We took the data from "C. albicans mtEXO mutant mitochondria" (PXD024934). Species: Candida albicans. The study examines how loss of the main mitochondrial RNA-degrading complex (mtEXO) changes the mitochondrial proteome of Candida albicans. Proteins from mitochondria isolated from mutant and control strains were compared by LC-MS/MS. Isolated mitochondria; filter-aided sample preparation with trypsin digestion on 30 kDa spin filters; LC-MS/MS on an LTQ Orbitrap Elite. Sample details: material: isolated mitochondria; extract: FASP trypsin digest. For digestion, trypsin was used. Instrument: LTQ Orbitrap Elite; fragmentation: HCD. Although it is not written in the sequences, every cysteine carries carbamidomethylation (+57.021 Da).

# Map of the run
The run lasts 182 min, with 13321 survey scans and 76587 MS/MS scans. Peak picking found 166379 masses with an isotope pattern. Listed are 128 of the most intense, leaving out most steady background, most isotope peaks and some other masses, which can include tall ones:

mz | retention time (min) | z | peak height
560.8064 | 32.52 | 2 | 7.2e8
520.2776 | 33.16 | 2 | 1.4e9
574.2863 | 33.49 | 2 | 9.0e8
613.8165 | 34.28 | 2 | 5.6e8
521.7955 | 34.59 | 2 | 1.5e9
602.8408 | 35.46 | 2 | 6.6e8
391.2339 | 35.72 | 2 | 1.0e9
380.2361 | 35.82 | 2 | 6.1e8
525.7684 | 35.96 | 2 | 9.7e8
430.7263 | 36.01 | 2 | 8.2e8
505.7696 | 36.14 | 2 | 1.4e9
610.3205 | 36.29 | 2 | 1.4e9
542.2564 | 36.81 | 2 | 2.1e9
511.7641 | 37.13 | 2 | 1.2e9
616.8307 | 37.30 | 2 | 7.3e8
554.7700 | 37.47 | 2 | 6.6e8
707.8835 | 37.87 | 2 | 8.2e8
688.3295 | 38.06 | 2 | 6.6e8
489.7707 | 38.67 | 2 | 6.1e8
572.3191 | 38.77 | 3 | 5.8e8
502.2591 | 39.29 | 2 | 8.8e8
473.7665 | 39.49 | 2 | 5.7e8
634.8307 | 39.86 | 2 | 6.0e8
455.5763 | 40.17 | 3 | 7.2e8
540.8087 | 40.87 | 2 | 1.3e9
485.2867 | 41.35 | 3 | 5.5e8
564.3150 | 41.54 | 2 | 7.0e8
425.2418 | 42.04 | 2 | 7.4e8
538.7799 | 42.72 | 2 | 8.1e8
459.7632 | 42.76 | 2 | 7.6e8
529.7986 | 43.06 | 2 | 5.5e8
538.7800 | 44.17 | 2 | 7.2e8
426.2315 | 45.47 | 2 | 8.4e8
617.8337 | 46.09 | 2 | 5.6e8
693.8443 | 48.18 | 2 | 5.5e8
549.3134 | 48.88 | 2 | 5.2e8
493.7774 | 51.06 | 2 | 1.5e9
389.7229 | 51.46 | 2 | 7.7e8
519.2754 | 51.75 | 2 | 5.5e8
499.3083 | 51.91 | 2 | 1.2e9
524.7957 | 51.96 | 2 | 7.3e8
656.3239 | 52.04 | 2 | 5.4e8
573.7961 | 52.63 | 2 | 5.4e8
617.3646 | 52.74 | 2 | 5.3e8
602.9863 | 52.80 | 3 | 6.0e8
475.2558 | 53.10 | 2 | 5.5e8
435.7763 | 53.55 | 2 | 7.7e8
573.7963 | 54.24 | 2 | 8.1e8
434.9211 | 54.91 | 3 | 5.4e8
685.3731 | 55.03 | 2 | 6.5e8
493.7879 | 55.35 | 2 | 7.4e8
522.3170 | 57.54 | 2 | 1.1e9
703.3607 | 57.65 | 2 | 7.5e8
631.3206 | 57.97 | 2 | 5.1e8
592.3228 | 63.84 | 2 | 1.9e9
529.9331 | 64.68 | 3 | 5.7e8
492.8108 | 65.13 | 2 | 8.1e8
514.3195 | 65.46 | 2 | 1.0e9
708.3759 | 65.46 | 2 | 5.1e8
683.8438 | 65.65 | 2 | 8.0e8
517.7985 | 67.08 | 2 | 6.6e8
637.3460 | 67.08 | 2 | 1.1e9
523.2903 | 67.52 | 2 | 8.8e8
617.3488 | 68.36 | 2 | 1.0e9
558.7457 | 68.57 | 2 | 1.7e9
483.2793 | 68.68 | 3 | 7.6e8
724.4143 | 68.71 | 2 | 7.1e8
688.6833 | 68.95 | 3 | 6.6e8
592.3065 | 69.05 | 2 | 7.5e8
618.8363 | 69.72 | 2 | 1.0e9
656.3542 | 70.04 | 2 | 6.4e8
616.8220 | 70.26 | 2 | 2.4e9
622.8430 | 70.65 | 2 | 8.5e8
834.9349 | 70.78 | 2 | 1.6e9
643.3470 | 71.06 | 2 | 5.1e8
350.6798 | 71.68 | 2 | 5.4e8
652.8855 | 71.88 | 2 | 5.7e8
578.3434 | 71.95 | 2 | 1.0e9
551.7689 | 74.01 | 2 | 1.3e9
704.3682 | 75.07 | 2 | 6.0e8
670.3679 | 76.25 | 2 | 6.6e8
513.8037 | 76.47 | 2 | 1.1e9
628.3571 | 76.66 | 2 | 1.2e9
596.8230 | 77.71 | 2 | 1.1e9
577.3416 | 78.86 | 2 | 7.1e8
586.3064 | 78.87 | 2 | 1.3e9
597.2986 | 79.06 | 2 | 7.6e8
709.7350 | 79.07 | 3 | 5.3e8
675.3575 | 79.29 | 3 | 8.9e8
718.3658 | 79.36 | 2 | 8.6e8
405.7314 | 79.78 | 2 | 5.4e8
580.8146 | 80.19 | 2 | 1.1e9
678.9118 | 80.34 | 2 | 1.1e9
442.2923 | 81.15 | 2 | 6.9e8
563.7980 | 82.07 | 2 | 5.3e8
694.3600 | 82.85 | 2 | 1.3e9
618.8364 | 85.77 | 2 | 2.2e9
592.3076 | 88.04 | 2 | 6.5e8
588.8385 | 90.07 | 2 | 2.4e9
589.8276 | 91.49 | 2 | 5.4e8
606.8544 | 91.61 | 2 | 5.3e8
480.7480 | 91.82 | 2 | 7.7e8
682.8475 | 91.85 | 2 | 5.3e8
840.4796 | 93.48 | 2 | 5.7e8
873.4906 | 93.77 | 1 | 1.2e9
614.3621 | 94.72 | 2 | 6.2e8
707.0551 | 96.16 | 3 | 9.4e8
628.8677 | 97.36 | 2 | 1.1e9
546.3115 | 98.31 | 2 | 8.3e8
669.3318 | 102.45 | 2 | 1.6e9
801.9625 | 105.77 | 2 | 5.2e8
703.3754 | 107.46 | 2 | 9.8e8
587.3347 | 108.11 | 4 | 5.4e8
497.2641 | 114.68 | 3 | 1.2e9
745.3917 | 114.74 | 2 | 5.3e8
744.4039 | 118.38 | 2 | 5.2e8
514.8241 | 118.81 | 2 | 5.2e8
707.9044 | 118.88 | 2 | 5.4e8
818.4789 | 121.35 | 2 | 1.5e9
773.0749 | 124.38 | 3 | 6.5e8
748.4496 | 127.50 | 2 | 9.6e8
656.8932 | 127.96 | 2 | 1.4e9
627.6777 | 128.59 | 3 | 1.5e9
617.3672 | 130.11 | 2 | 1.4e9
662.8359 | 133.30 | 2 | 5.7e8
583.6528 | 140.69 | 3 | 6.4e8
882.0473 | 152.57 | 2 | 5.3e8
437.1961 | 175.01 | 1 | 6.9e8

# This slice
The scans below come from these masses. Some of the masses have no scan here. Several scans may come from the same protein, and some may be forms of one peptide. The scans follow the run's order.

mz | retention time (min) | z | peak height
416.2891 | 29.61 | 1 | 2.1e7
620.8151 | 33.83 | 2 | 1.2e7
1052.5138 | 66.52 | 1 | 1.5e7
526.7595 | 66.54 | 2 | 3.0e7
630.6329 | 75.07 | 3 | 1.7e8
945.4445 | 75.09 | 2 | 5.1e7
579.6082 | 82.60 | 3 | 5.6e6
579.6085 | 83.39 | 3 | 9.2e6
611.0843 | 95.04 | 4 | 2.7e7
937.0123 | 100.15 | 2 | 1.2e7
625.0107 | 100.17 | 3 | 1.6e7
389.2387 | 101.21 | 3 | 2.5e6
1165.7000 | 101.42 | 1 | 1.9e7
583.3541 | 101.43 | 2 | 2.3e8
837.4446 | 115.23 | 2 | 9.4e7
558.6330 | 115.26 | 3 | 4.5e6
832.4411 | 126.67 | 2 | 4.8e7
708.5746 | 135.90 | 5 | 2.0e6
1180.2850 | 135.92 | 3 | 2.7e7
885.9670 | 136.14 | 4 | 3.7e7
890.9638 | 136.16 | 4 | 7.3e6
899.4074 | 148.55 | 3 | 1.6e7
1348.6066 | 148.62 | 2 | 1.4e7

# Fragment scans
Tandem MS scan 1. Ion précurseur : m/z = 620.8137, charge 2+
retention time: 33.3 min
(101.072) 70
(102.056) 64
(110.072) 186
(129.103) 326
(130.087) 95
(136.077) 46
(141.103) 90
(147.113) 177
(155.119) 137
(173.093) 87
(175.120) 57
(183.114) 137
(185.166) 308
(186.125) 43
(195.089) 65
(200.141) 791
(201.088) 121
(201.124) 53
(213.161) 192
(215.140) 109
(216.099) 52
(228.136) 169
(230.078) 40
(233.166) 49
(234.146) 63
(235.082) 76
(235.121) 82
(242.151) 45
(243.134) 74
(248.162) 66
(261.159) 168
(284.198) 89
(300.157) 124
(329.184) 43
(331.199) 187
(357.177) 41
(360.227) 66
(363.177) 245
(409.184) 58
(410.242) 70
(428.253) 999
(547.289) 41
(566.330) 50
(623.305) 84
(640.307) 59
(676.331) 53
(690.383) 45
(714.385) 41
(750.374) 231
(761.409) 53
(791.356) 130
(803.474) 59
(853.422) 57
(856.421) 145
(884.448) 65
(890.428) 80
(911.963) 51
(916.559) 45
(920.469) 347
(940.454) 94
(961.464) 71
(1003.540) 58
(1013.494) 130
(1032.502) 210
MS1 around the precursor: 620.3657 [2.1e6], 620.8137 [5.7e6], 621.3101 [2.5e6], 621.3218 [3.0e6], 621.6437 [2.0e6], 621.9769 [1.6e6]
What it could be:
1. NIENDNIPPSK	0.99
From: 2-oxoglutarate dehydrogenase, mitochondrial (KGD1, A0A1D8PJ26)
Peak labels:
(101.072) 70 = ?
(102.056) 64 = Imm-E
(110.072) 186 = ?
(129.103) 326 = y_1-H2O+
(130.087) 95 = y_1-NH3+
(136.077) 46 = ?
(141.103) 90 = ?
(147.113) 177 = y_1+
(155.119) 137 = ?
(173.093) 87 = ?
(175.120) 57 = ?
(183.114) 137 = ?
(185.166) 308 = ?
(186.125) 43 = ?
(195.089) 65 = ?
(200.141) 791 = a_2+
(201.088) 121 = ?
(201.124) 53 = ?
(213.161) 192 = ?
(215.140) 109 = ?
(216.099) 52 = ?
(228.136) 169 = b_2+
(230.078) 40 = ?
(233.166) 49 = ?
(234.146) 63 = y_2+
(235.082) 76 = ?
(235.121) 82 = ?
(242.151) 45 = ?
(243.134) 74 = ?
(248.162) 66 = ?
(261.159) 168 = ?
(284.198) 89 = ?
(300.157) 124 = ?
(329.184) 43 = a_3+
(331.199) 187 = y_3+
(357.177) 41 = b_3+
(360.227) 66 = ?
(363.177) 245 = ?
(409.184) 58 = ?
(410.242) 70 = y_4-H2O+
(428.253) 999 = y_4+
(547.289) 41 = ?
(566.330) 50 = ?
(623.305) 84 = ?
(640.307) 59 = ?
(676.331) 53 = ?
(690.383) 45 = ?
(714.385) 41 = ?
(750.374) 231 = ?
(761.409) 53 = ?
(791.356) 130 = ?
(803.474) 59 = ?
(853.422) 57 = ?
(856.421) 145 = ?
(884.448) 65 = y_8+
(890.428) 80 = ?
(911.963) 51 = ?
(916.559) 45 = ?
(920.469) 347 = ?
(940.454) 94 = ?
(961.464) 71 = ?
(1003.540) 58 = ?
(1013.494) 130 = y_9+
(1032.502) 210 = ?

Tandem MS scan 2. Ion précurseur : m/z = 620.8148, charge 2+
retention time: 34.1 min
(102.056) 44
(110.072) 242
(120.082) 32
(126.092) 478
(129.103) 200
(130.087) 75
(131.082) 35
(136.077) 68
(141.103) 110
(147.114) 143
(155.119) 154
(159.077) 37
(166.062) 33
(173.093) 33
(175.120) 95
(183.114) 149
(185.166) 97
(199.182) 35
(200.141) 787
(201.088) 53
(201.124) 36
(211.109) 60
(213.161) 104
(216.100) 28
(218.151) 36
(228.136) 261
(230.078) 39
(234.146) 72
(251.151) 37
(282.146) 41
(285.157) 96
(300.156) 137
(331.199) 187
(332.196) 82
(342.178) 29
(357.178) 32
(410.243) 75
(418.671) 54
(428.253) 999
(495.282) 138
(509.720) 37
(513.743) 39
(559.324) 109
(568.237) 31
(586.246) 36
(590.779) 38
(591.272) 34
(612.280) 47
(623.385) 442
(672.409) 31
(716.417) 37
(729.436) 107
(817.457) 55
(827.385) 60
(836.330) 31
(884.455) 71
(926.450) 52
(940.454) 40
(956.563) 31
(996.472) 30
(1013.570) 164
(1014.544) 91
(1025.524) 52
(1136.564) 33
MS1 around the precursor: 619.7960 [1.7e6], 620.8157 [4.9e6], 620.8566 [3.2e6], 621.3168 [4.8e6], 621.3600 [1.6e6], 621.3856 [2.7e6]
The same precursor as scan 1. Recurring here: that scan's b_2+, b_3+, y_1+, y_2+, y_3+, y_4+ and y_8+.
What it could be:
1. NIENDNIPPSK	0.99
From: 2-oxoglutarate dehydrogenase, mitochondrial (KGD1, A0A1D8PJ26)
Peak labels:
(102.056) 44 = Imm-E
(110.072) 242 = ?
(120.082) 32 = ?
(126.092) 478 = ?
(129.103) 200 = y_1-H2O+
(130.087) 75 = y_1-NH3+
(131.082) 35 = ?
(136.077) 68 = ?
(141.103) 110 = ?
(147.114) 143 = y_1+
(155.119) 154 = ?
(159.077) 37 = ?
(166.062) 33 = ?
(173.093) 33 = ?
(175.120) 95 = ?
(183.114) 149 = ?
(185.166) 97 = ?
(199.182) 35 = ?
(200.141) 787 = a_2+
(201.088) 53 = ?
(201.124) 36 = ?
(211.109) 60 = b_2-NH3+
(213.161) 104 = ?
(216.100) 28 = ?
(218.151) 36 = ?
(228.136) 261 = b_2+
(230.078) 39 = ND internal
(234.146) 72 = y_2+
(251.151) 37 = ?
(282.146) 41 = PPS internal
(285.157) 96 = ?
(300.156) 137 = ?
(331.199) 187 = y_3+
(332.196) 82 = ?
(342.178) 29 = ?
(357.178) 32 = b_3+
(410.243) 75 = y_4-H2O+
(418.671) 54 = ?
(428.253) 999 = y_4+
(495.282) 138 = ?
(509.720) 37 = ?
(513.743) 39 = ?
(559.324) 109 = ?
(568.237) 31 = b_5-H2O+
(586.246) 36 = b_5+
(590.779) 38 = ?
(591.272) 34 = ?
(612.280) 47 = ?
(623.385) 442 = ?
(672.409) 31 = ?
(716.417) 37 = ?
(729.436) 107 = ?
(817.457) 55 = ?
(827.385) 60 = ?
(836.330) 31 = ?
(884.455) 71 = y_8+
(926.450) 52 = ?
(940.454) 40 = ?
(956.563) 31 = ?
(996.472) 30 = y_9-NH3+
(1013.570) 164 = ?
(1014.544) 91 = ?
(1025.524) 52 = ?
(1136.564) 33 = ?

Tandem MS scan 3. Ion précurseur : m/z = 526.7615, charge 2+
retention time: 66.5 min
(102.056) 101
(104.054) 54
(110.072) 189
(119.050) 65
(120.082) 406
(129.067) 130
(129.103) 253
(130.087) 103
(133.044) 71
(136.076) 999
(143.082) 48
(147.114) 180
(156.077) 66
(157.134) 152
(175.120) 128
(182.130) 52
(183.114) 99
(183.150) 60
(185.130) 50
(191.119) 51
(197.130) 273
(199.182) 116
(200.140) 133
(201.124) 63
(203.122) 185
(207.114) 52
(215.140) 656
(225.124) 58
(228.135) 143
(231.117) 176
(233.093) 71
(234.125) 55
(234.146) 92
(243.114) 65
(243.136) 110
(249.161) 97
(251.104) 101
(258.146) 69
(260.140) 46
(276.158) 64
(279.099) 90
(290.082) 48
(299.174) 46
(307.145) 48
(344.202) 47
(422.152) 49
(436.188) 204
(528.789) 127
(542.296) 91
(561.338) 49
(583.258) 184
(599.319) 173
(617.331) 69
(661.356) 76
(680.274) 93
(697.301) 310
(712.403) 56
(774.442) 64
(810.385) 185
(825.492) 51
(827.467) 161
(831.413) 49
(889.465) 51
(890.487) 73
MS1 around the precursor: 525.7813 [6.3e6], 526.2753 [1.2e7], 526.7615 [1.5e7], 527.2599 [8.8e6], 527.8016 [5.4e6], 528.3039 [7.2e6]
What it could be:
1. EIINFCEK	0.99
From: 2-oxoglutarate dehydrogenase, mitochondrial (KGD1, A0A1D8PJ26)
Peak labels:
(102.056) 101 = a_1+
(104.054) 54 = ?
(110.072) 189 = ?
(119.050) 65 = ?
(120.082) 406 = Imm-F
(129.067) 130 = ?
(129.103) 253 = y_1-H2O+
(130.087) 103 = y_1-NH3+
(133.044) 71 = Imm-C(cam)
(136.076) 999 = ?
(143.082) 48 = ?
(147.114) 180 = y_1+
(156.077) 66 = ?
(157.134) 152 = ?
(175.120) 128 = ?
(182.130) 52 = ?
(183.114) 99 = ?
(183.150) 60 = ?
(185.130) 50 = ?
(191.119) 51 = ?
(197.130) 273 = ?
(199.182) 116 = ?
(200.140) 133 = ?
(201.124) 63 = ?
(203.122) 185 = ?
(207.114) 52 = ?
(215.140) 656 = a_2+
(225.124) 58 = b_2-H2O+
(228.135) 143 = ?
(231.117) 176 = ?
(233.093) 71 = ?
(234.125) 55 = ?
(234.146) 92 = ?
(243.114) 65 = ?
(243.136) 110 = b_2+
(249.161) 97 = ?
(251.104) 101 = ?
(258.146) 69 = y_2-H2O+
(260.140) 46 = ?
(276.158) 64 = y_2+
(279.099) 90 = ?
(290.082) 48 = ?
(299.174) 46 = ?
(307.145) 48 = ?
(344.202) 47 = ?
(422.152) 49 = NFC internal
(436.188) 204 = y_3+
(528.789) 127 = ?
(542.296) 91 = ?
(561.338) 49 = ?
(583.258) 184 = y_4+
(599.319) 173 = b_5-H2O+
(617.331) 69 = b_5+
(661.356) 76 = ?
(680.274) 93 = y_5-NH3+
(697.301) 310 = y_5+
(712.403) 56 = ?
(774.442) 64 = ?
(810.385) 185 = y_6+
(825.492) 51 = ?
(827.467) 161 = ?
(831.413) 49 = ?
(889.465) 51 = ?
(890.487) 73 = ?

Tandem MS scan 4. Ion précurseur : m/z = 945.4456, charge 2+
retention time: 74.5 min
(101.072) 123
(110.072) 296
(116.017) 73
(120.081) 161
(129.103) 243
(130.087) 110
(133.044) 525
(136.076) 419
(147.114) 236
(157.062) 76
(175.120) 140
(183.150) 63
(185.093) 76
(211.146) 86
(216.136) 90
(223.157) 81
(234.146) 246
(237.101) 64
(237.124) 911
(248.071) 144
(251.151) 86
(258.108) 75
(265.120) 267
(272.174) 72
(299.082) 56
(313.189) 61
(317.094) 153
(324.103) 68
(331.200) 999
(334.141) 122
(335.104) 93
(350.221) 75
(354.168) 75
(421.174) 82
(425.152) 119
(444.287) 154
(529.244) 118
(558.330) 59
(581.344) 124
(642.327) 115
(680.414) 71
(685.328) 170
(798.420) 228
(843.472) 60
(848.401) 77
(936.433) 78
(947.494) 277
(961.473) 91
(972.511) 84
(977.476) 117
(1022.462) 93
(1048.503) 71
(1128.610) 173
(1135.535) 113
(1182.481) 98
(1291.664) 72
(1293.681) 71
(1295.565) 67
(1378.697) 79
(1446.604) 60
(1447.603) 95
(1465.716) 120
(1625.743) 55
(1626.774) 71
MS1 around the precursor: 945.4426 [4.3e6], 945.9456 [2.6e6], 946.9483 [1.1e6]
What it could be:
1. TYCSSYGVEYVHIPSK	0.99
From: 2-oxoglutarate dehydrogenase, mitochondrial (KGD1, A0A1D8PJ26)
Peak labels:
(101.072) 123 = ?
(110.072) 296 = Imm-H
(116.017) 73 = ?
(120.081) 161 = ?
(129.103) 243 = y_1-H2O+
(130.087) 110 = y_1-NH3+
(133.044) 525 = Imm-C(cam)
(136.076) 419 = Imm-Y
(147.114) 236 = y_1+
(157.062) 76 = ?
(175.120) 140 = ?
(183.150) 63 = IP-CO internal
(185.093) 76 = PS internal
(211.146) 86 = IP internal
(216.136) 90 = y_2-H2O+
(223.157) 81 = HI-CO internal
(234.146) 246 = y_2+
(237.101) 64 = ?
(237.124) 911 = a_2+
(248.071) 144 = CS internal
(251.151) 86 = HI internal
(258.108) 75 = ?
(265.120) 267 = b_2+
(272.174) 72 = ?
(299.082) 56 = ?
(313.189) 61 = y_3-H2O+
(317.094) 153 = CSS-H2O internal
(324.103) 68 = YC internal
(331.200) 999 = y_3+
(334.141) 122 = ?
(335.104) 93 = CSS internal
(350.221) 75 = VHI internal
(354.168) 75 = ?
(421.174) 82 = ?
(425.152) 119 = b_3+
(444.287) 154 = y_4+
(529.244) 118 = EYVH internal
(558.330) 59 = ?
(581.344) 124 = y_5+
(642.327) 115 = ?
(680.414) 71 = y_6+
(685.328) 170 = ?
(798.420) 228 = ?
(843.472) 60 = y_7+
(848.401) 77 = ?
(936.433) 78 = precursor-H2O++
(947.494) 277 = ?
(961.473) 91 = ?
(972.511) 84 = y_8+
(977.476) 117 = ?
(1022.462) 93 = ?
(1048.503) 71 = ?
(1128.610) 173 = y_10+
(1135.535) 113 = ?
(1182.481) 98 = ?
(1291.664) 72 = y_11+
(1293.681) 71 = ?
(1295.565) 67 = ?
(1378.697) 79 = y_12+
(1446.604) 60 = b_12+
(1447.603) 95 = b_12+ M+1
(1465.716) 120 = y_13+
(1625.743) 55 = y_14+
(1626.774) 71 = ?

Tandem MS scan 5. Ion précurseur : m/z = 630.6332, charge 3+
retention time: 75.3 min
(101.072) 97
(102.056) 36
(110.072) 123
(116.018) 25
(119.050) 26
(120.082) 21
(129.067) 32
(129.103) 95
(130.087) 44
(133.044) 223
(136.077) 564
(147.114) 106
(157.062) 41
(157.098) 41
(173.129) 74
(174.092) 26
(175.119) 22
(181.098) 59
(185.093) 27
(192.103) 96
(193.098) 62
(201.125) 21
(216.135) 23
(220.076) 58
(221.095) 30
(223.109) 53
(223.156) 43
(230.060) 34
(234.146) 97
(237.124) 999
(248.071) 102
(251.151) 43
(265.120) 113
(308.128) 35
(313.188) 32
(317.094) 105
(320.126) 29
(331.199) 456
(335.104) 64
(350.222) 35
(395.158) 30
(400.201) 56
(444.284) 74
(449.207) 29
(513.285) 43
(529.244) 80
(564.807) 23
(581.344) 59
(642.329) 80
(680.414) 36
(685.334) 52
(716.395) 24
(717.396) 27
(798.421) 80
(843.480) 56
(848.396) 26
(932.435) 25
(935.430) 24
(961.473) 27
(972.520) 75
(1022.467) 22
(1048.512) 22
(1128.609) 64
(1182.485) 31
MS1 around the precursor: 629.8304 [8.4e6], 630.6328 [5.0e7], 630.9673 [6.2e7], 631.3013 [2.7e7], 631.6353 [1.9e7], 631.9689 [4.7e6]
The same neutral mass as scan 4, in a different charge state. The peaks in common include that scan's y_2+, y_3+, y_4+, y_5+, y_6+, y_7+, y_8+ and y_10+.
What it could be:
1. TYCSSYGVEYVHIPSK	0.99
From: 2-oxoglutarate dehydrogenase, mitochondrial (KGD1, A0A1D8PJ26)
Peak labels:
(101.072) 97 = ?
(102.056) 36 = Imm-E
(110.072) 123 = Imm-H
(116.018) 25 = ?
(119.050) 26 = ?
(120.082) 21 = ?
(129.067) 32 = ?
(129.103) 95 = y_1-H2O+
(130.087) 44 = y_1-NH3+
(133.044) 223 = Imm-C(cam)
(136.077) 564 = Imm-Y
(147.114) 106 = y_1+
(157.062) 41 = ?
(157.098) 41 = y_3-H2O++
(173.129) 74 = ?
(174.092) 26 = ?
(175.119) 22 = ?
(181.098) 59 = ?
(185.093) 27 = PS internal
(192.103) 96 = ?
(193.098) 62 = YG-CO internal
(201.125) 21 = ?
(216.135) 23 = y_2-H2O+
(220.076) 58 = CS-CO internal
(221.095) 30 = YG internal
(223.109) 53 = ?
(223.156) 43 = HI-CO internal
(230.060) 34 = CS-H2O internal
(234.146) 97 = y_2+
(237.124) 999 = a_2+
(248.071) 102 = CS internal
(251.151) 43 = HI internal
(265.120) 113 = b_2+
(308.128) 35 = SYG internal
(313.188) 32 = y_3-H2O+
(317.094) 105 = CSS-H2O internal
(320.126) 29 = ?
(331.199) 456 = y_3+
(335.104) 64 = CSS internal
(350.222) 35 = VHI internal
(395.158) 30 = SSYG internal
(400.201) 56 = YVH internal
(444.284) 74 = y_4+
(449.207) 29 = YGVE internal
(513.285) 43 = YVHI internal
(529.244) 80 = EYVH internal
(564.807) 23 = y_10++
(581.344) 59 = y_5+
(642.329) 80 = ?
(680.414) 36 = y_6+
(685.334) 52 = ?
(716.395) 24 = ?
(717.396) 27 = ?
(798.421) 80 = ?
(843.480) 56 = y_7+
(848.396) 26 = ?
(932.435) 25 = ?
(935.430) 24 = ?
(961.473) 27 = ?
(972.520) 75 = y_8+
(1022.467) 22 = ?
(1048.512) 22 = ?
(1128.609) 64 = y_10+
(1182.485) 31 = ?

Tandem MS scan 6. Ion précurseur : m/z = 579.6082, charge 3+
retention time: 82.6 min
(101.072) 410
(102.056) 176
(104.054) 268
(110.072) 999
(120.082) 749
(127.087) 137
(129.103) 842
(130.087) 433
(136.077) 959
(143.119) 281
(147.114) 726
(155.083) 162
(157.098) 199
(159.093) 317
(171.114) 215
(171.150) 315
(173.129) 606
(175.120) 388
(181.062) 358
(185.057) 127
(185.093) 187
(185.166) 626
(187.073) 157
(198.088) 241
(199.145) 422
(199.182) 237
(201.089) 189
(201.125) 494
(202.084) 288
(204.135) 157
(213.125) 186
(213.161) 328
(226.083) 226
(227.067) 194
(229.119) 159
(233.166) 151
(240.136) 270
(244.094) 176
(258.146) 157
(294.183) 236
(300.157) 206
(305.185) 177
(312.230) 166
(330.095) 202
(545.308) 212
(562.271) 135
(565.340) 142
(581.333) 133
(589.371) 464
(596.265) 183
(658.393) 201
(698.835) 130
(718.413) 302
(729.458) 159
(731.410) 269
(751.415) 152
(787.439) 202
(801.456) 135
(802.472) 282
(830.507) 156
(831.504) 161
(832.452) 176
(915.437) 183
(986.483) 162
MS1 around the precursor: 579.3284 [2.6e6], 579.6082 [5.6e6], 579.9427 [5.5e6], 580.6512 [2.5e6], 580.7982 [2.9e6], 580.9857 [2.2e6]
What it could be:
1. QDPSSVHASWNAYFK	0.99
From: 2-oxoglutarate dehydrogenase, mitochondrial (KGD1, A0A1D8PJ26)
Peak labels:
(101.072) 410 = a_1+
(102.056) 176 = ?
(104.054) 268 = ?
(110.072) 999 = Imm-H
(120.082) 749 = Imm-F
(127.087) 137 = ?
(129.103) 842 = y_1-H2O+
(130.087) 433 = y_1-NH3+
(136.077) 959 = Imm-Y
(143.119) 281 = ?
(147.114) 726 = y_1+
(155.083) 162 = ?
(157.098) 199 = ?
(159.093) 317 = Imm-W
(171.114) 215 = ?
(171.150) 315 = ?
(173.129) 606 = ?
(175.120) 388 = ?
(181.062) 358 = ?
(185.057) 127 = ?
(185.093) 187 = ?
(185.166) 626 = ?
(187.073) 157 = ?
(198.088) 241 = ?
(199.145) 422 = ?
(199.182) 237 = ?
(201.089) 189 = ?
(201.125) 494 = ?
(202.084) 288 = ?
(204.135) 157 = ?
(213.125) 186 = ?
(213.161) 328 = ?
(226.083) 226 = b_2-H2O+
(227.067) 194 = b_2-NH3+
(229.119) 159 = ?
(233.166) 151 = ?
(240.136) 270 = ?
(244.094) 176 = b_2+
(258.146) 157 = ?
(294.183) 236 = y_2+
(300.157) 206 = ?
(305.185) 177 = ?
(312.230) 166 = ?
(330.095) 202 = ?
(545.308) 212 = ?
(562.271) 135 = y_9++
(565.340) 142 = ?
(581.333) 133 = ?
(589.371) 464 = ?
(596.265) 183 = b_6-H2O+
(658.393) 201 = ?
(698.835) 130 = y_12++
(718.413) 302 = ?
(729.458) 159 = ?
(731.410) 269 = ?
(751.415) 152 = ?
(787.439) 202 = ?
(801.456) 135 = ?
(802.472) 282 = ?
(830.507) 156 = ?
(831.504) 161 = ?
(832.452) 176 = ?
(915.437) 183 = y_7+
(986.483) 162 = y_8+

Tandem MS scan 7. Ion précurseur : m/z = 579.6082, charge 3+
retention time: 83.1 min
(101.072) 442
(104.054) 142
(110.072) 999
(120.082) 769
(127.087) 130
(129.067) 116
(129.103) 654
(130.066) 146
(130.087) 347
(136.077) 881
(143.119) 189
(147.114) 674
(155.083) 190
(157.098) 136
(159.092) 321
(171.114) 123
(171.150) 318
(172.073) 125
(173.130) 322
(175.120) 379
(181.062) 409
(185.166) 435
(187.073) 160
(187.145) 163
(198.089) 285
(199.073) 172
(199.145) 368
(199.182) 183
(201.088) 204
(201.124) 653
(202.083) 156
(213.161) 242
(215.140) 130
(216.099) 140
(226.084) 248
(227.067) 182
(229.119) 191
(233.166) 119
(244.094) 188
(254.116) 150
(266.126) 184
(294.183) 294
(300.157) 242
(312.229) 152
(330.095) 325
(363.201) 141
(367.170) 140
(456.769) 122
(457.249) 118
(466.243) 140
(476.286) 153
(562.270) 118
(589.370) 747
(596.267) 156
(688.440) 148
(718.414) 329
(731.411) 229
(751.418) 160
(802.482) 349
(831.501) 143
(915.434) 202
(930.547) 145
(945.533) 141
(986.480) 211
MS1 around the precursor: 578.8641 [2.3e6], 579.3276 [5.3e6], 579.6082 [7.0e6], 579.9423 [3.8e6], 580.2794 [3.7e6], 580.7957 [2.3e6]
Same precursor as scan 6. The peaks in common include scan 6's b_2+, y_1+, y_2+, y_7+, y_8+ and y_9++.
What it could be:
1. QDPSSVHASWNAYFK	0.99
From: 2-oxoglutarate dehydrogenase, mitochondrial (KGD1, A0A1D8PJ26)
Peak labels:
(101.072) 442 = a_1+
(104.054) 142 = ?
(110.072) 999 = Imm-H
(120.082) 769 = Imm-F
(127.087) 130 = ?
(129.067) 116 = ?
(129.103) 654 = y_1-H2O+
(130.066) 146 = ?
(130.087) 347 = y_1-NH3+
(136.077) 881 = Imm-Y
(143.119) 189 = ?
(147.114) 674 = y_1+
(155.083) 190 = ?
(157.098) 136 = ?
(159.092) 321 = Imm-W
(171.114) 123 = ?
(171.150) 318 = ?
(172.073) 125 = ?
(173.130) 322 = ?
(175.120) 379 = ?
(181.062) 409 = ?
(185.166) 435 = ?
(187.073) 160 = ?
(187.145) 163 = ?
(198.089) 285 = ?
(199.073) 172 = ?
(199.145) 368 = ?
(199.182) 183 = ?
(201.088) 204 = ?
(201.124) 653 = ?
(202.083) 156 = ?
(213.161) 242 = ?
(215.140) 130 = ?
(216.099) 140 = a_2+
(226.084) 248 = b_2-H2O+
(227.067) 182 = b_2-NH3+
(229.119) 191 = ?
(233.166) 119 = ?
(244.094) 188 = b_2+
(254.116) 150 = ?
(266.126) 184 = ?
(294.183) 294 = y_2+
(300.157) 242 = ?
(312.229) 152 = ?
(330.095) 325 = ?
(363.201) 141 = ?
(367.170) 140 = b_7-H2O++
(456.769) 122 = ?
(457.249) 118 = y_3+
(466.243) 140 = ?
(476.286) 153 = ?
(562.270) 118 = y_9++
(589.370) 747 = ?
(596.267) 156 = b_6-H2O+
(688.440) 148 = ?
(718.414) 329 = ?
(731.411) 229 = ?
(751.418) 160 = ?
(802.482) 349 = ?
(831.501) 143 = ?
(915.434) 202 = y_7+
(930.547) 145 = ?
(945.533) 141 = ?
(986.480) 211 = y_8+
Probably mixed in: DLQNVSLTLR, charge 2, m/z 579.83; its peaks: y_1+ 175.12, b_2+ 229.12, y_5+ 589.37, y_6+ 688.44, y_7+ 802.48, y_8+ 930.55

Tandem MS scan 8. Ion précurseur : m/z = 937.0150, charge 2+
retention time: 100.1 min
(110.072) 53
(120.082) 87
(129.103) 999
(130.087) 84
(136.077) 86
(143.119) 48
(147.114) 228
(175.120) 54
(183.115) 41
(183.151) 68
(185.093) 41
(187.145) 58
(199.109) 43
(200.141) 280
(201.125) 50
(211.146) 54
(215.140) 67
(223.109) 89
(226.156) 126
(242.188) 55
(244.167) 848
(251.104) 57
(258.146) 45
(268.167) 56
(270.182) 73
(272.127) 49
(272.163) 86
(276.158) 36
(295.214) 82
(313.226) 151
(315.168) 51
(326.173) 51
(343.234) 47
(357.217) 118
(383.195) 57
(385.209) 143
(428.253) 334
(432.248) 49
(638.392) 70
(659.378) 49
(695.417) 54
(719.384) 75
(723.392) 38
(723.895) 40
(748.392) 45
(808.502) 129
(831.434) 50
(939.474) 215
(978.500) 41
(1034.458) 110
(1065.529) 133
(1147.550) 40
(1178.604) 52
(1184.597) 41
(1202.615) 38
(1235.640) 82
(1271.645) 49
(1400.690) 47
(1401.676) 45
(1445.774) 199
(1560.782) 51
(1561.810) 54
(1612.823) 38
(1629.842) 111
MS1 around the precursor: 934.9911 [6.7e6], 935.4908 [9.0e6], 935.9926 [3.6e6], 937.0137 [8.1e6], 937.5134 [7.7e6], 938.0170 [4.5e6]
What it could be:
1. AKIDPLGISFGDNTTVPK	0.99
From: 2-oxoglutarate dehydrogenase, mitochondrial (KGD1, A0A1D8PJ26)
Peak labels:
(110.072) 53 = ?
(120.082) 87 = Imm-F
(129.103) 999 = y_1-H2O+
(130.087) 84 = y_1-NH3+
(136.077) 86 = ?
(143.119) 48 = ?
(147.114) 228 = y_1+
(175.120) 54 = ?
(183.115) 41 = b_2-NH3+
(183.151) 68 = PL-CO internal
(185.093) 41 = ?
(187.145) 58 = ?
(199.109) 43 = ?
(200.141) 280 = b_2+
(201.125) 50 = IS internal
(211.146) 54 = PL internal
(215.140) 67 = ?
(223.109) 89 = ?
(226.156) 126 = y_2-H2O+
(242.188) 55 = KI internal
(244.167) 848 = y_2+
(251.104) 57 = ?
(258.146) 45 = GIS internal
(268.167) 56 = PLG internal
(270.182) 73 = ?
(272.127) 49 = ?
(272.163) 86 = ?
(276.158) 36 = ?
(295.214) 82 = b_3-H2O+
(313.226) 151 = b_3+
(315.168) 51 = ?
(326.173) 51 = IDP internal
(343.234) 47 = y_3+
(357.217) 118 = KID internal
(383.195) 57 = DPLG internal
(385.209) 143 = ?
(428.253) 334 = b_4+
(432.248) 49 = ?
(638.392) 70 = b_6+
(659.378) 49 = y_6+
(695.417) 54 = b_7+
(719.384) 75 = ?
(723.392) 38 = y_14++
(723.895) 40 = y_14++ M+1
(748.392) 45 = ?
(808.502) 129 = b_8+
(831.434) 50 = y_8+
(939.474) 215 = ?
(978.500) 41 = y_9+
(1034.458) 110 = ?
(1065.529) 133 = y_10+
(1147.550) 40 = ?
(1178.604) 52 = y_11+
(1184.597) 41 = ?
(1202.615) 38 = ?
(1235.640) 82 = y_12+
(1271.645) 49 = ?
(1400.690) 47 = ?
(1401.676) 45 = ?
(1445.774) 199 = y_14+
(1560.782) 51 = y_15+
(1561.810) 54 = ?
(1612.823) 38 = b_16-NH3+
(1629.842) 111 = b_16+

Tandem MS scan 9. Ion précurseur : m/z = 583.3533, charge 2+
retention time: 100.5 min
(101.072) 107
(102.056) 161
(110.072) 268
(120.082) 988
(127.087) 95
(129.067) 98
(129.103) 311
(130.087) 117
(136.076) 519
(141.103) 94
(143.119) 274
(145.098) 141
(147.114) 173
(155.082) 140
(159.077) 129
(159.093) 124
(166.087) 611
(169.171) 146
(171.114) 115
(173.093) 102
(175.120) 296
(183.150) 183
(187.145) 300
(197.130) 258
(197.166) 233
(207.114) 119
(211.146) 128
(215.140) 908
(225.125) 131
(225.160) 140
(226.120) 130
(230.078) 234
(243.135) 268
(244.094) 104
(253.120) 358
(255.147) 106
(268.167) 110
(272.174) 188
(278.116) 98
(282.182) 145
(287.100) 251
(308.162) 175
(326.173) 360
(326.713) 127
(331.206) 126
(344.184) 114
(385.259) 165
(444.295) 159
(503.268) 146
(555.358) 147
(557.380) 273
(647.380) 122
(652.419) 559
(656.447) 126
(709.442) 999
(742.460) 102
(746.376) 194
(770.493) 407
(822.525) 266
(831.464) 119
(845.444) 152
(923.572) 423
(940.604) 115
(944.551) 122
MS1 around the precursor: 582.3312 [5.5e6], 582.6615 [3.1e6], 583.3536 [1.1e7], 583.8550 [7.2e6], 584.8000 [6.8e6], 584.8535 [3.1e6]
What it could be:
1. EITLGPGILPR	0.99
From: 2-oxoglutarate dehydrogenase, mitochondrial (KGD1, A0A1D8PJ26)
Peak labels:
(101.072) 107 = ?
(102.056) 161 = a_1+
(110.072) 268 = ?
(120.082) 988 = ?
(127.087) 95 = ?
(129.067) 98 = ?
(129.103) 311 = ?
(130.087) 117 = ?
(136.076) 519 = ?
(141.103) 94 = ?
(143.119) 274 = ?
(145.098) 141 = ?
(147.114) 173 = ?
(155.082) 140 = ?
(159.077) 129 = ?
(159.093) 124 = ?
(166.087) 611 = ?
(169.171) 146 = ?
(171.114) 115 = ?
(173.093) 102 = ?
(175.120) 296 = y_1+
(183.150) 183 = ?
(187.145) 300 = ?
(197.130) 258 = ?
(197.166) 233 = ?
(207.114) 119 = ?
(211.146) 128 = ?
(215.140) 908 = a_2+
(225.125) 131 = b_2-H2O+
(225.160) 140 = ?
(226.120) 130 = ?
(230.078) 234 = ?
(243.135) 268 = b_2+
(244.094) 104 = ?
(253.120) 358 = ?
(255.147) 106 = y_2-NH3+
(268.167) 110 = LGP internal
(272.174) 188 = y_2+
(278.116) 98 = ?
(282.182) 145 = ?
(287.100) 251 = ?
(308.162) 175 = ?
(326.173) 360 = b_3-H2O+
(326.713) 127 = y_6++
(331.206) 126 = ?
(344.184) 114 = b_3+
(385.259) 165 = y_3+
(444.295) 159 = ?
(503.268) 146 = ?
(555.358) 147 = ?
(557.380) 273 = ?
(647.380) 122 = ?
(652.419) 559 = y_6+
(656.447) 126 = ?
(709.442) 999 = y_7+
(742.460) 102 = ?
(746.376) 194 = ?
(770.493) 407 = ?
(822.525) 266 = y_8+
(831.464) 119 = ?
(845.444) 152 = ?
(923.572) 423 = y_9+
(940.604) 115 = ?
(944.551) 122 = ?

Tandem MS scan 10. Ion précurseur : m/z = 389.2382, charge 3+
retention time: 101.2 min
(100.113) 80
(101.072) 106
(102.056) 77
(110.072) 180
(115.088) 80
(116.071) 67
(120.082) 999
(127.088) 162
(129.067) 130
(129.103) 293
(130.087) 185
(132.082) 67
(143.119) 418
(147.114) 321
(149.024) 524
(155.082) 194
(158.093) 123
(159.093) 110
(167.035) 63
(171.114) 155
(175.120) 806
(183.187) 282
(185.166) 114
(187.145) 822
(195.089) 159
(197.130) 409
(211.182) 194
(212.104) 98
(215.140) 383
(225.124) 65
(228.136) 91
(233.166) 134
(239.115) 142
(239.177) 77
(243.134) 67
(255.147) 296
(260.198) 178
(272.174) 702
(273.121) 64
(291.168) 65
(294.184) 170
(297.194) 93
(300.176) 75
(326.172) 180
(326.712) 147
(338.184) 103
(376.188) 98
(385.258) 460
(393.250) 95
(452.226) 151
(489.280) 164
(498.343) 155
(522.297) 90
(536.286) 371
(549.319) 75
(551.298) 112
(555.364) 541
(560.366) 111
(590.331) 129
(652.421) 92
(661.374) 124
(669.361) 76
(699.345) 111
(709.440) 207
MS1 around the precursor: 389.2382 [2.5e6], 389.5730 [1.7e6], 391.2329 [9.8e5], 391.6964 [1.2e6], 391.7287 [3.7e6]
The same neutral mass as scan 9, in a different charge state. The peaks in common include scan 9's b_2+, y_1+, y_2+, y_3+, y_6+, y_6++ and y_7+.
What it could be:
1. EITLGPGILPR	0.99
From: 2-oxoglutarate dehydrogenase, mitochondrial (KGD1, A0A1D8PJ26)
Peak labels:
(100.113) 80 = ?
(101.072) 106 = ?
(102.056) 77 = a_1+
(110.072) 180 = ?
(115.088) 80 = ?
(116.071) 67 = ?
(120.082) 999 = ?
(127.088) 162 = ?
(129.067) 130 = ?
(129.103) 293 = ?
(130.087) 185 = ?
(132.082) 67 = ?
(143.119) 418 = ?
(147.114) 321 = ?
(149.024) 524 = ?
(155.082) 194 = ?
(158.093) 123 = y_1-NH3+
(159.093) 110 = ?
(167.035) 63 = ?
(171.114) 155 = ?
(175.120) 806 = y_1+
(183.187) 282 = ?
(185.166) 114 = ?
(187.145) 822 = ?
(195.089) 159 = ?
(197.130) 409 = ?
(211.182) 194 = ?
(212.104) 98 = GPG internal
(215.140) 383 = a_2+
(225.124) 65 = b_2-H2O+
(228.136) 91 = ?
(233.166) 134 = ?
(239.115) 142 = ?
(239.177) 77 = ?
(243.134) 67 = b_2+
(255.147) 296 = y_2-NH3+
(260.198) 178 = ?
(272.174) 702 = y_2+
(273.121) 64 = ?
(291.168) 65 = ?
(294.184) 170 = ?
(297.194) 93 = ?
(300.176) 75 = ?
(326.172) 180 = b_3-H2O+
(326.712) 147 = y_6++
(338.184) 103 = ?
(376.188) 98 = ?
(385.258) 460 = y_3+
(393.250) 95 = ?
(452.226) 151 = ?
(489.280) 164 = ?
(498.343) 155 = y_4+
(522.297) 90 = ?
(536.286) 371 = ?
(549.319) 75 = ?
(551.298) 112 = ?
(555.364) 541 = y_5+
(560.366) 111 = ?
(590.331) 129 = ?
(652.421) 92 = y_6+
(661.374) 124 = ?
(669.361) 76 = ?
(699.345) 111 = ?
(709.440) 207 = y_7+

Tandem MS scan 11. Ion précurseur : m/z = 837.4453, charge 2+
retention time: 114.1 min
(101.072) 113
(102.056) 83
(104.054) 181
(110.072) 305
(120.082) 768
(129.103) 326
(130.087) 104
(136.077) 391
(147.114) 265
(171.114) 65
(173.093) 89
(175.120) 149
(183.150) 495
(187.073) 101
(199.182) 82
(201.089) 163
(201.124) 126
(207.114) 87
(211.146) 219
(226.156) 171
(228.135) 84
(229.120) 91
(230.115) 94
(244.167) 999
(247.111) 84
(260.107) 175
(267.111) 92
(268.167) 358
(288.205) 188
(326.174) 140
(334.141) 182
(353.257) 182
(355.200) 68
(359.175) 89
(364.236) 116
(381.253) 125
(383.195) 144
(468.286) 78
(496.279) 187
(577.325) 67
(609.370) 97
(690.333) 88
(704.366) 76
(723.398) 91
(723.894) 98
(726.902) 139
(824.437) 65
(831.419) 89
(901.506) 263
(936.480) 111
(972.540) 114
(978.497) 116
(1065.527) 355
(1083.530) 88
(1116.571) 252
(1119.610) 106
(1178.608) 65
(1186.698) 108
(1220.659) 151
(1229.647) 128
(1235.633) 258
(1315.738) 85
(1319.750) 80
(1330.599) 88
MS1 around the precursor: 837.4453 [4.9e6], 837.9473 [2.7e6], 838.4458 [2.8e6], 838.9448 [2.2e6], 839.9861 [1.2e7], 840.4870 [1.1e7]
Compared with scan 8, this peptide measures about 199.14 Da lighter. The peaks in common include scan 8's y_1+, y_2+, y_8+, y_9+, y_10+, y_11+ and y_12+. Shifted by that mass: that scan's b_4+ to 229.12 (b_2+ here), b_7+ to 496.28 (b_5+ here), b_8+ to 609.37 (b_6+ here).
What it could be:
1. IDPLGISFGDNTTVPK	0.99
From: 2-oxoglutarate dehydrogenase, mitochondrial (KGD1, A0A1D8PJ26)
Peak labels:
(101.072) 113 = ?
(102.056) 83 = ?
(104.054) 181 = ?
(110.072) 305 = ?
(120.082) 768 = Imm-F
(129.103) 326 = y_1-H2O+
(130.087) 104 = y_1-NH3+
(136.077) 391 = ?
(147.114) 265 = y_1+
(171.114) 65 = ?
(173.093) 89 = ?
(175.120) 149 = ?
(183.150) 495 = ?
(187.073) 101 = ?
(199.182) 82 = ?
(201.089) 163 = ?
(201.124) 126 = a_2+
(207.114) 87 = ?
(211.146) 219 = ?
(226.156) 171 = y_2-H2O+
(228.135) 84 = ?
(229.120) 91 = b_2+
(230.115) 94 = ?
(244.167) 999 = y_2+
(247.111) 84 = ?
(260.107) 175 = ?
(267.111) 92 = ?
(268.167) 358 = PLG internal
(288.205) 188 = ?
(326.174) 140 = b_3+
(334.141) 182 = ?
(353.257) 182 = ?
(355.200) 68 = ?
(359.175) 89 = ?
(364.236) 116 = ?
(381.253) 125 = PLGI internal
(383.195) 144 = DPLG internal
(468.286) 78 = a_5+
(496.279) 187 = b_5+
(577.325) 67 = ?
(609.370) 97 = b_6+
(690.333) 88 = ?
(704.366) 76 = ?
(723.398) 91 = ?
(723.894) 98 = ?
(726.902) 139 = ?
(824.437) 65 = ?
(831.419) 89 = y_8+
(901.506) 263 = ?
(936.480) 111 = ?
(972.540) 114 = ?
(978.497) 116 = y_9+
(1065.527) 355 = y_10+
(1083.530) 88 = ?
(1116.571) 252 = ?
(1119.610) 106 = ?
(1178.608) 65 = y_11+
(1186.698) 108 = ?
(1220.659) 151 = ?
(1229.647) 128 = ?
(1235.633) 258 = y_12+
(1315.738) 85 = ?
(1319.750) 80 = ?
(1330.599) 88 = ?

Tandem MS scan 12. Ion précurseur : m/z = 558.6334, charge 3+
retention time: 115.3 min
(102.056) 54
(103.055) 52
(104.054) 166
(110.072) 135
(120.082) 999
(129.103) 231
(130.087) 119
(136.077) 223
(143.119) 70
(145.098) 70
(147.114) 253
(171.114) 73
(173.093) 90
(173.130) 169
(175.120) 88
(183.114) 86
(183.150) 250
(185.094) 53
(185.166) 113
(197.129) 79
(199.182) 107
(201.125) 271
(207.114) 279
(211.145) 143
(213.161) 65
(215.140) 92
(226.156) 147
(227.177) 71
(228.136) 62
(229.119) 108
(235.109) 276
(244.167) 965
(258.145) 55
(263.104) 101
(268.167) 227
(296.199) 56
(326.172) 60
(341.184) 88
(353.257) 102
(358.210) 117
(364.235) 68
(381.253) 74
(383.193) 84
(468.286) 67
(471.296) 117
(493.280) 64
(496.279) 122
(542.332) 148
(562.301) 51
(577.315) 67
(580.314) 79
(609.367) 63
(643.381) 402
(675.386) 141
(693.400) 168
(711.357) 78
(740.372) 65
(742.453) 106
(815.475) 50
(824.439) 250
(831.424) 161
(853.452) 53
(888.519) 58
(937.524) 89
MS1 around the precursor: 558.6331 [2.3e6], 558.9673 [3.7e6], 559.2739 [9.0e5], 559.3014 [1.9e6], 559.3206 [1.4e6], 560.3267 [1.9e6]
The same neutral mass as scan 11, at another charge. The peaks in common include that scan's b_2+, b_3+, b_5+, b_6+, y_1+, y_2+ and y_8+.
What it could be:
1. IDPLGISFGDNTTVPK	0.90
From: 2-oxoglutarate dehydrogenase, mitochondrial (KGD1, A0A1D8PJ26)
Peak labels:
(102.056) 54 = ?
(103.055) 52 = ?
(104.054) 166 = ?
(110.072) 135 = ?
(120.082) 999 = Imm-F
(129.103) 231 = y_1-H2O+
(130.087) 119 = y_1-NH3+
(136.077) 223 = ?
(143.119) 70 = ?
(145.098) 70 = ?
(147.114) 253 = y_1+
(171.114) 73 = ?
(173.093) 90 = ?
(173.130) 169 = ?
(175.120) 88 = ?
(183.114) 86 = ?
(183.150) 250 = ?
(185.094) 53 = ?
(185.166) 113 = ?
(197.129) 79 = ?
(199.182) 107 = ?
(201.125) 271 = a_2+
(207.114) 279 = ?
(211.145) 143 = ?
(213.161) 65 = ?
(215.140) 92 = ?
(226.156) 147 = y_2-H2O+
(227.177) 71 = ?
(228.136) 62 = ?
(229.119) 108 = b_2+
(235.109) 276 = ?
(244.167) 965 = y_2+
(258.145) 55 = GIS internal
(263.104) 101 = ?
(268.167) 227 = PLG internal
(296.199) 56 = ?
(326.172) 60 = b_3+
(341.184) 88 = ?
(353.257) 102 = ?
(358.210) 117 = ?
(364.235) 68 = ?
(381.253) 74 = PLGI internal
(383.193) 84 = DPLG internal
(468.286) 67 = a_5+
(471.296) 117 = ?
(493.280) 64 = ?
(496.279) 122 = b_5+
(542.332) 148 = ?
(562.301) 51 = ?
(577.315) 67 = ?
(580.314) 79 = ?
(609.367) 63 = b_6+
(643.381) 402 = ?
(675.386) 141 = ?
(693.400) 168 = ?
(711.357) 78 = ?
(740.372) 65 = ?
(742.453) 106 = ?
(815.475) 50 = ?
(824.439) 250 = ?
(831.424) 161 = y_8+
(853.452) 53 = ?
(888.519) 58 = ?
(937.524) 89 = ?

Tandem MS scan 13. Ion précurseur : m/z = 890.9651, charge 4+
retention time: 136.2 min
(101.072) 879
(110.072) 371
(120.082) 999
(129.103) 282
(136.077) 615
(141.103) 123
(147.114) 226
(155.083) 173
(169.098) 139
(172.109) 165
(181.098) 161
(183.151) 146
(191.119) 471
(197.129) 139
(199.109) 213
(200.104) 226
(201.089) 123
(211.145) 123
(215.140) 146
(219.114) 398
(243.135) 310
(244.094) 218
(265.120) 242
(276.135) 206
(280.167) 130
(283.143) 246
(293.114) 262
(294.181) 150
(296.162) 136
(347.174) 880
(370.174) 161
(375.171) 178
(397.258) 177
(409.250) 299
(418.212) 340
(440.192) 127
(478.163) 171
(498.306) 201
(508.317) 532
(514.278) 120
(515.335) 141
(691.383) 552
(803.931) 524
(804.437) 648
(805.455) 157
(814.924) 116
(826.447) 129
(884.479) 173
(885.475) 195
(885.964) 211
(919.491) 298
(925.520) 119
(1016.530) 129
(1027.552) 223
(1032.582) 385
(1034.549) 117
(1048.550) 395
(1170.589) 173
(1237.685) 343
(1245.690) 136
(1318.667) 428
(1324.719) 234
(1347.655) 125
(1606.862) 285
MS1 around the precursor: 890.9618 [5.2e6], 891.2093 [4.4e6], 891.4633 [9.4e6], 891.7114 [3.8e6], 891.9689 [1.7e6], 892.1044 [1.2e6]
What it could be: unknown

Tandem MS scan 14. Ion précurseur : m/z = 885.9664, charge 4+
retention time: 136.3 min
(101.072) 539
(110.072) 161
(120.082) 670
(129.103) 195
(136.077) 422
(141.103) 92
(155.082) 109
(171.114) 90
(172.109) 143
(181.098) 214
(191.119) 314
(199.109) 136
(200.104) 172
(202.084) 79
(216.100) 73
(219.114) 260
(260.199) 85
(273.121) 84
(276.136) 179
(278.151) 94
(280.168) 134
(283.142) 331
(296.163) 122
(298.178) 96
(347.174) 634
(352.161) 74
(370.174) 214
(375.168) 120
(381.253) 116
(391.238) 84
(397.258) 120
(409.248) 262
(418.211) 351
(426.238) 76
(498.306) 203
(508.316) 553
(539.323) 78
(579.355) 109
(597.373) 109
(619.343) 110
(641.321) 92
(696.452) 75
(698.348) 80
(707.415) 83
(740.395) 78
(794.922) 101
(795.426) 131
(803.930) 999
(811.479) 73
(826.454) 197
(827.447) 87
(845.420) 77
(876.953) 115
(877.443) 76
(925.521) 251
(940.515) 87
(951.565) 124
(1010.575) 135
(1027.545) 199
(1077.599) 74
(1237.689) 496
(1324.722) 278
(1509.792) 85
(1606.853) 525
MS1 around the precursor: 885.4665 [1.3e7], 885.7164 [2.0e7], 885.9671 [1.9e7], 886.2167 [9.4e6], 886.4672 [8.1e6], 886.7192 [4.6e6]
What it could be:
1. AFQAPPTIVPTVSGGAAGFYPGQSPISEDVVTHLK at M+2	0.99
From: 2-oxoglutarate dehydrogenase, mitochondrial (KGD1, A0A1D8PJ26)
Peak labels:
(101.072) 539 = Imm-Q
(110.072) 161 = Imm-H
(120.082) 670 = Imm-F
(129.103) 195 = y_1-H2O+
(136.077) 422 = Imm-Y
(141.103) 92 = ?
(155.082) 109 = PG internal
(171.114) 90 = PT-CO internal
(172.109) 143 = QA-CO internal
(181.098) 214 = PT-H2O internal
(191.119) 314 = a_2+
(199.109) 136 = PT internal
(200.104) 172 = QA internal
(202.084) 79 = SGG internal
(216.100) 73 = QS internal
(219.114) 260 = b_2+
(260.199) 85 = y_2+
(273.121) 84 = GQS internal
(276.136) 179 = FQ internal
(278.151) 94 = PPT-H2O internal
(280.168) 134 = VPT-H2O internal
(283.142) 331 = PGQ internal
(296.163) 122 = PPT internal
(298.178) 96 = VPT internal
(347.174) 634 = b_3+
(352.161) 74 = ?
(370.174) 214 = PGQS internal
(375.168) 120 = ?
(381.253) 116 = ?
(391.238) 84 = ?
(397.258) 120 = y_3+
(409.248) 262 = PPTI internal
(418.211) 351 = b_4+
(426.238) 76 = QSPI internal
(498.306) 203 = y_4+
(508.316) 553 = PPTIV internal
(539.323) 78 = ?
(579.355) 109 = ?
(597.373) 109 = y_5+
(619.343) 110 = y_11++
(641.321) 92 = PISEDV internal
(696.452) 75 = y_6+
(698.348) 80 = ?
(707.415) 83 = ?
(740.395) 78 = ?
(794.922) 101 = y_15-H2O++
(795.426) 131 = y_15-NH3++
(803.930) 999 = y_15++
(811.479) 73 = y_7+
(826.454) 197 = b_8+
(827.447) 87 = ?
(845.420) 77 = ?
(876.953) 115 = y_16-NH3++
(877.443) 76 = ?
(925.521) 251 = b_9+
(940.515) 87 = y_8+
(951.565) 124 = ?
(1010.575) 135 = ?
(1027.545) 199 = y_9+
(1077.599) 74 = ?
(1237.689) 496 = y_11+
(1324.722) 278 = y_12+
(1509.792) 85 = y_14+
(1606.853) 525 = y_15+

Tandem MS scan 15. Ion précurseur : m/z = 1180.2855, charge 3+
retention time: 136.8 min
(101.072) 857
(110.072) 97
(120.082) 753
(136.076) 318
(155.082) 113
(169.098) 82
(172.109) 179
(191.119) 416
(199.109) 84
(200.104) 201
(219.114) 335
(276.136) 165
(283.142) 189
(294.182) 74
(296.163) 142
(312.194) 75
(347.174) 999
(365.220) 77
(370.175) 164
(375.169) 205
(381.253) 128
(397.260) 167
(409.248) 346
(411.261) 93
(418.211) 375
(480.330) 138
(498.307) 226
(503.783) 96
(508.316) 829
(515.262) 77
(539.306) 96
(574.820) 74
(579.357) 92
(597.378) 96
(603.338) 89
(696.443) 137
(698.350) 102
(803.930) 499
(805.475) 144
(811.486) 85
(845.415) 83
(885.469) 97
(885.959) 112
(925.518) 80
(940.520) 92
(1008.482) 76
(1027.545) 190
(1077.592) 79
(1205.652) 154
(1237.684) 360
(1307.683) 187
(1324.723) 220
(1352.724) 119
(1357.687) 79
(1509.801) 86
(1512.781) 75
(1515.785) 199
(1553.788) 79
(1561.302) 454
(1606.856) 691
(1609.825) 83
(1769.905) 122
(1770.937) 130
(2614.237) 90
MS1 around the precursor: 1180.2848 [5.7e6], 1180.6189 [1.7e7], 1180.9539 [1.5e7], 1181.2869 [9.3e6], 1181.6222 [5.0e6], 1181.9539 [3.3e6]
What it could be:
1. AFQAPPTIVPTVSGGAAGFYPGQSPISEDVVTHLK	0.90
From: 2-oxoglutarate dehydrogenase, mitochondrial (KGD1, A0A1D8PJ26)
Peak labels:
(101.072) 857 = Imm-Q
(110.072) 97 = Imm-H
(120.082) 753 = Imm-F
(136.076) 318 = Imm-Y
(155.082) 113 = PG internal
(169.098) 82 = AP internal
(172.109) 179 = QA-CO internal
(191.119) 416 = a_2+
(199.109) 84 = PT internal
(200.104) 201 = QA internal
(219.114) 335 = b_2+
(276.136) 165 = FQ internal
(283.142) 189 = PGQ internal
(294.182) 74 = PTI-H2O internal
(296.163) 142 = PPT internal
(312.194) 75 = PTI internal
(347.174) 999 = b_3+
(365.220) 77 = ?
(370.175) 164 = PGQS internal
(375.169) 205 = ?
(381.253) 128 = ?
(397.260) 167 = y_3+
(409.248) 346 = PPTI internal
(411.261) 93 = PTIV internal
(418.211) 375 = b_4+
(480.330) 138 = ?
(498.307) 226 = y_4+
(503.783) 96 = ?
(508.316) 829 = PPTIV internal
(515.262) 77 = b_5+
(539.306) 96 = ?
(574.820) 74 = ?
(579.357) 92 = y_5-H2O+
(597.378) 96 = y_5+
(603.338) 89 = ?
(696.443) 137 = y_6+
(698.350) 102 = ?
(803.930) 499 = y_15++
(805.475) 144 = ?
(811.486) 85 = y_7+
(845.415) 83 = ?
(885.469) 97 = y_16++
(885.959) 112 = ?
(925.518) 80 = b_9+
(940.520) 92 = y_8+
(1008.482) 76 = ?
(1027.545) 190 = y_9+
(1077.592) 79 = ?
(1205.652) 154 = b_12-NH3+
(1237.684) 360 = y_11+
(1307.683) 187 = y_26++
(1324.723) 220 = y_12+
(1352.724) 119 = ?
(1357.687) 79 = ?
(1509.801) 86 = y_14+
(1512.781) 75 = y_30++
(1515.785) 199 = ?
(1553.788) 79 = ?
(1561.302) 454 = y_31++
(1606.856) 691 = y_15+
(1609.825) 83 = ?
(1769.905) 122 = b_19+
(1770.937) 130 = ?
(2614.237) 90 = ?

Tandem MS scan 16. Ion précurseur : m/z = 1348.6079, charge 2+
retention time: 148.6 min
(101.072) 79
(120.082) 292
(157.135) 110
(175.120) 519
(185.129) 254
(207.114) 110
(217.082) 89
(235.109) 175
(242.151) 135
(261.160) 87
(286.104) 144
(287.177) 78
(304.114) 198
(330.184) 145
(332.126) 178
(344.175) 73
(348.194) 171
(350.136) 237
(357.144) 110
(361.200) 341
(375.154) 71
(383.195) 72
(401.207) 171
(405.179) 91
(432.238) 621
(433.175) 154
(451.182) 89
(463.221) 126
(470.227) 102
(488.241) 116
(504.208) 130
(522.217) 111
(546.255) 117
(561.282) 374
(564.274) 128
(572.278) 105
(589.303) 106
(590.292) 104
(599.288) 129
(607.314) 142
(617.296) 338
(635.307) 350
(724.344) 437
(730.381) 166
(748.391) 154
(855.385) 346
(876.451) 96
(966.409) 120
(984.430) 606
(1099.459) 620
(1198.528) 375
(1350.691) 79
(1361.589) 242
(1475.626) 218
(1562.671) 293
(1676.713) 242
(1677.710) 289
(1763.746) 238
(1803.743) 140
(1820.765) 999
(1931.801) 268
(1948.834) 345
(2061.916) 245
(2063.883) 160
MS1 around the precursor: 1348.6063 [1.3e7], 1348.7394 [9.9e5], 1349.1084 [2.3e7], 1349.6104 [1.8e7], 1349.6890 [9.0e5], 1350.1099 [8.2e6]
What it could be:
1. LATDSFLQGSNSNYVDEMYEAWR	0.99
From: 2-oxoglutarate dehydrogenase, mitochondrial (KGD1, A0A1D8PJ26)
Peak labels:
(101.072) 79 = Imm-Q
(120.082) 292 = Imm-F
(157.135) 110 = a_2+
(175.120) 519 = y_1+
(185.129) 254 = b_2+
(207.114) 110 = SF-CO internal
(217.082) 89 = TD internal
(235.109) 175 = SF internal
(242.151) 135 = LQ internal
(261.160) 87 = FL internal
(286.104) 144 = TDS-H2O internal
(287.177) 78 = ?
(304.114) 198 = TDS internal
(330.184) 145 = SFL-H2O internal
(332.126) 178 = DSF-H2O internal
(344.175) 73 = y_2-NH3+
(348.194) 171 = SFL internal
(350.136) 237 = DSF internal
(357.144) 110 = ?
(361.200) 341 = y_2+
(375.154) 71 = ATDS internal
(383.195) 72 = b_4-H2O+
(401.207) 171 = b_4+
(405.179) 91 = ?
(432.238) 621 = y_3+
(433.175) 154 = ?
(451.182) 89 = TDSF internal
(463.221) 126 = DSFL internal
(470.227) 102 = b_5-H2O+
(488.241) 116 = b_5+
(504.208) 130 = ?
(522.217) 111 = ?
(546.255) 117 = ?
(561.282) 374 = y_4+
(564.274) 128 = ?
(572.278) 105 = ?
(589.303) 106 = ?
(590.292) 104 = ?
(599.288) 129 = ?
(607.314) 142 = a_6+
(617.296) 338 = b_6-H2O+
(635.307) 350 = b_6+
(724.344) 437 = y_5+
(730.381) 166 = b_7-H2O+
(748.391) 154 = b_7+
(855.385) 346 = y_6+
(876.451) 96 = b_8+
(966.409) 120 = ?
(984.430) 606 = y_7+
(1099.459) 620 = y_8+
(1198.528) 375 = y_9+
(1350.691) 79 = ?
(1361.589) 242 = y_10+
(1475.626) 218 = y_11+
(1562.671) 293 = y_12+
(1676.713) 242 = y_13+
(1677.710) 289 = y_13+ M+1
(1763.746) 238 = y_14+
(1803.743) 140 = y_15-NH3+
(1820.765) 999 = y_15+
(1931.801) 268 = y_16-NH3+
(1948.834) 345 = y_16+
(2061.916) 245 = y_17+
(2063.883) 160 = ?

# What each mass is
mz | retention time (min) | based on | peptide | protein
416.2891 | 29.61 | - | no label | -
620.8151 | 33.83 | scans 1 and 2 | NIENDNIPPSK | KGD1
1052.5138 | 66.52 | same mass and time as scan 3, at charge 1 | EIINFCEK | KGD1
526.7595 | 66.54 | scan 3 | EIINFCEK | KGD1
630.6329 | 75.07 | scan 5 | TYCSSYGVEYVHIPSK | KGD1
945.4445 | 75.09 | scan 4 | TYCSSYGVEYVHIPSK | KGD1
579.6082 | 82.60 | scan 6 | QDPSSVHASWNAYFK | KGD1
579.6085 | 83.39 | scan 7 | QDPSSVHASWNAYFK | KGD1
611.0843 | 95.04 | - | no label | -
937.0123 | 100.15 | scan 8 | AKIDPLGISFGDNTTVPK | KGD1
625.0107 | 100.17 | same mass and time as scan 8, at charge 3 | AKIDPLGISFGDNTTVPK | KGD1
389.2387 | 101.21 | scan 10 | EITLGPGILPR | KGD1
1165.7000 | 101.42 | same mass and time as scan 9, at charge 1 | EITLGPGILPR | KGD1
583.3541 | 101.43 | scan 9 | EITLGPGILPR | KGD1
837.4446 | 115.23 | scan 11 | IDPLGISFGDNTTVPK | KGD1
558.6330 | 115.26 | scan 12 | IDPLGISFGDNTTVPK | KGD1
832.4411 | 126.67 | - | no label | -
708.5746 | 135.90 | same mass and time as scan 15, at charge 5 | AFQAPPTIVPTVSGGAAGFYPGQSPISEDVVTHLK | KGD1
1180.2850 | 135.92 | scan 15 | AFQAPPTIVPTVSGGAAGFYPGQSPISEDVVTHLK | KGD1
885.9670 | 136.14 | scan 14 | AFQAPPTIVPTVSGGAAGFYPGQSPISEDVVTHLK at M+2 | KGD1
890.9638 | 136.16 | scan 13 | no label | -
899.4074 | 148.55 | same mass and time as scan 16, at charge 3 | LATDSFLQGSNSNYVDEMYEAWR | KGD1
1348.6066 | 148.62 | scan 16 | LATDSFLQGSNSNYVDEMYEAWR | KGD1

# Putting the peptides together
- Scans 1, 2, 3, 4, 5, 6, 7, 8, 9, 10, 11, 12, 14, 15 and 16: 9 peptides of 2-oxoglutarate dehydrogenase, mitochondrial (KGD1, A0A1D8PJ26). These scans cover residues 32-115, 131-148, 165-175 and 188-211 of its 996 residues.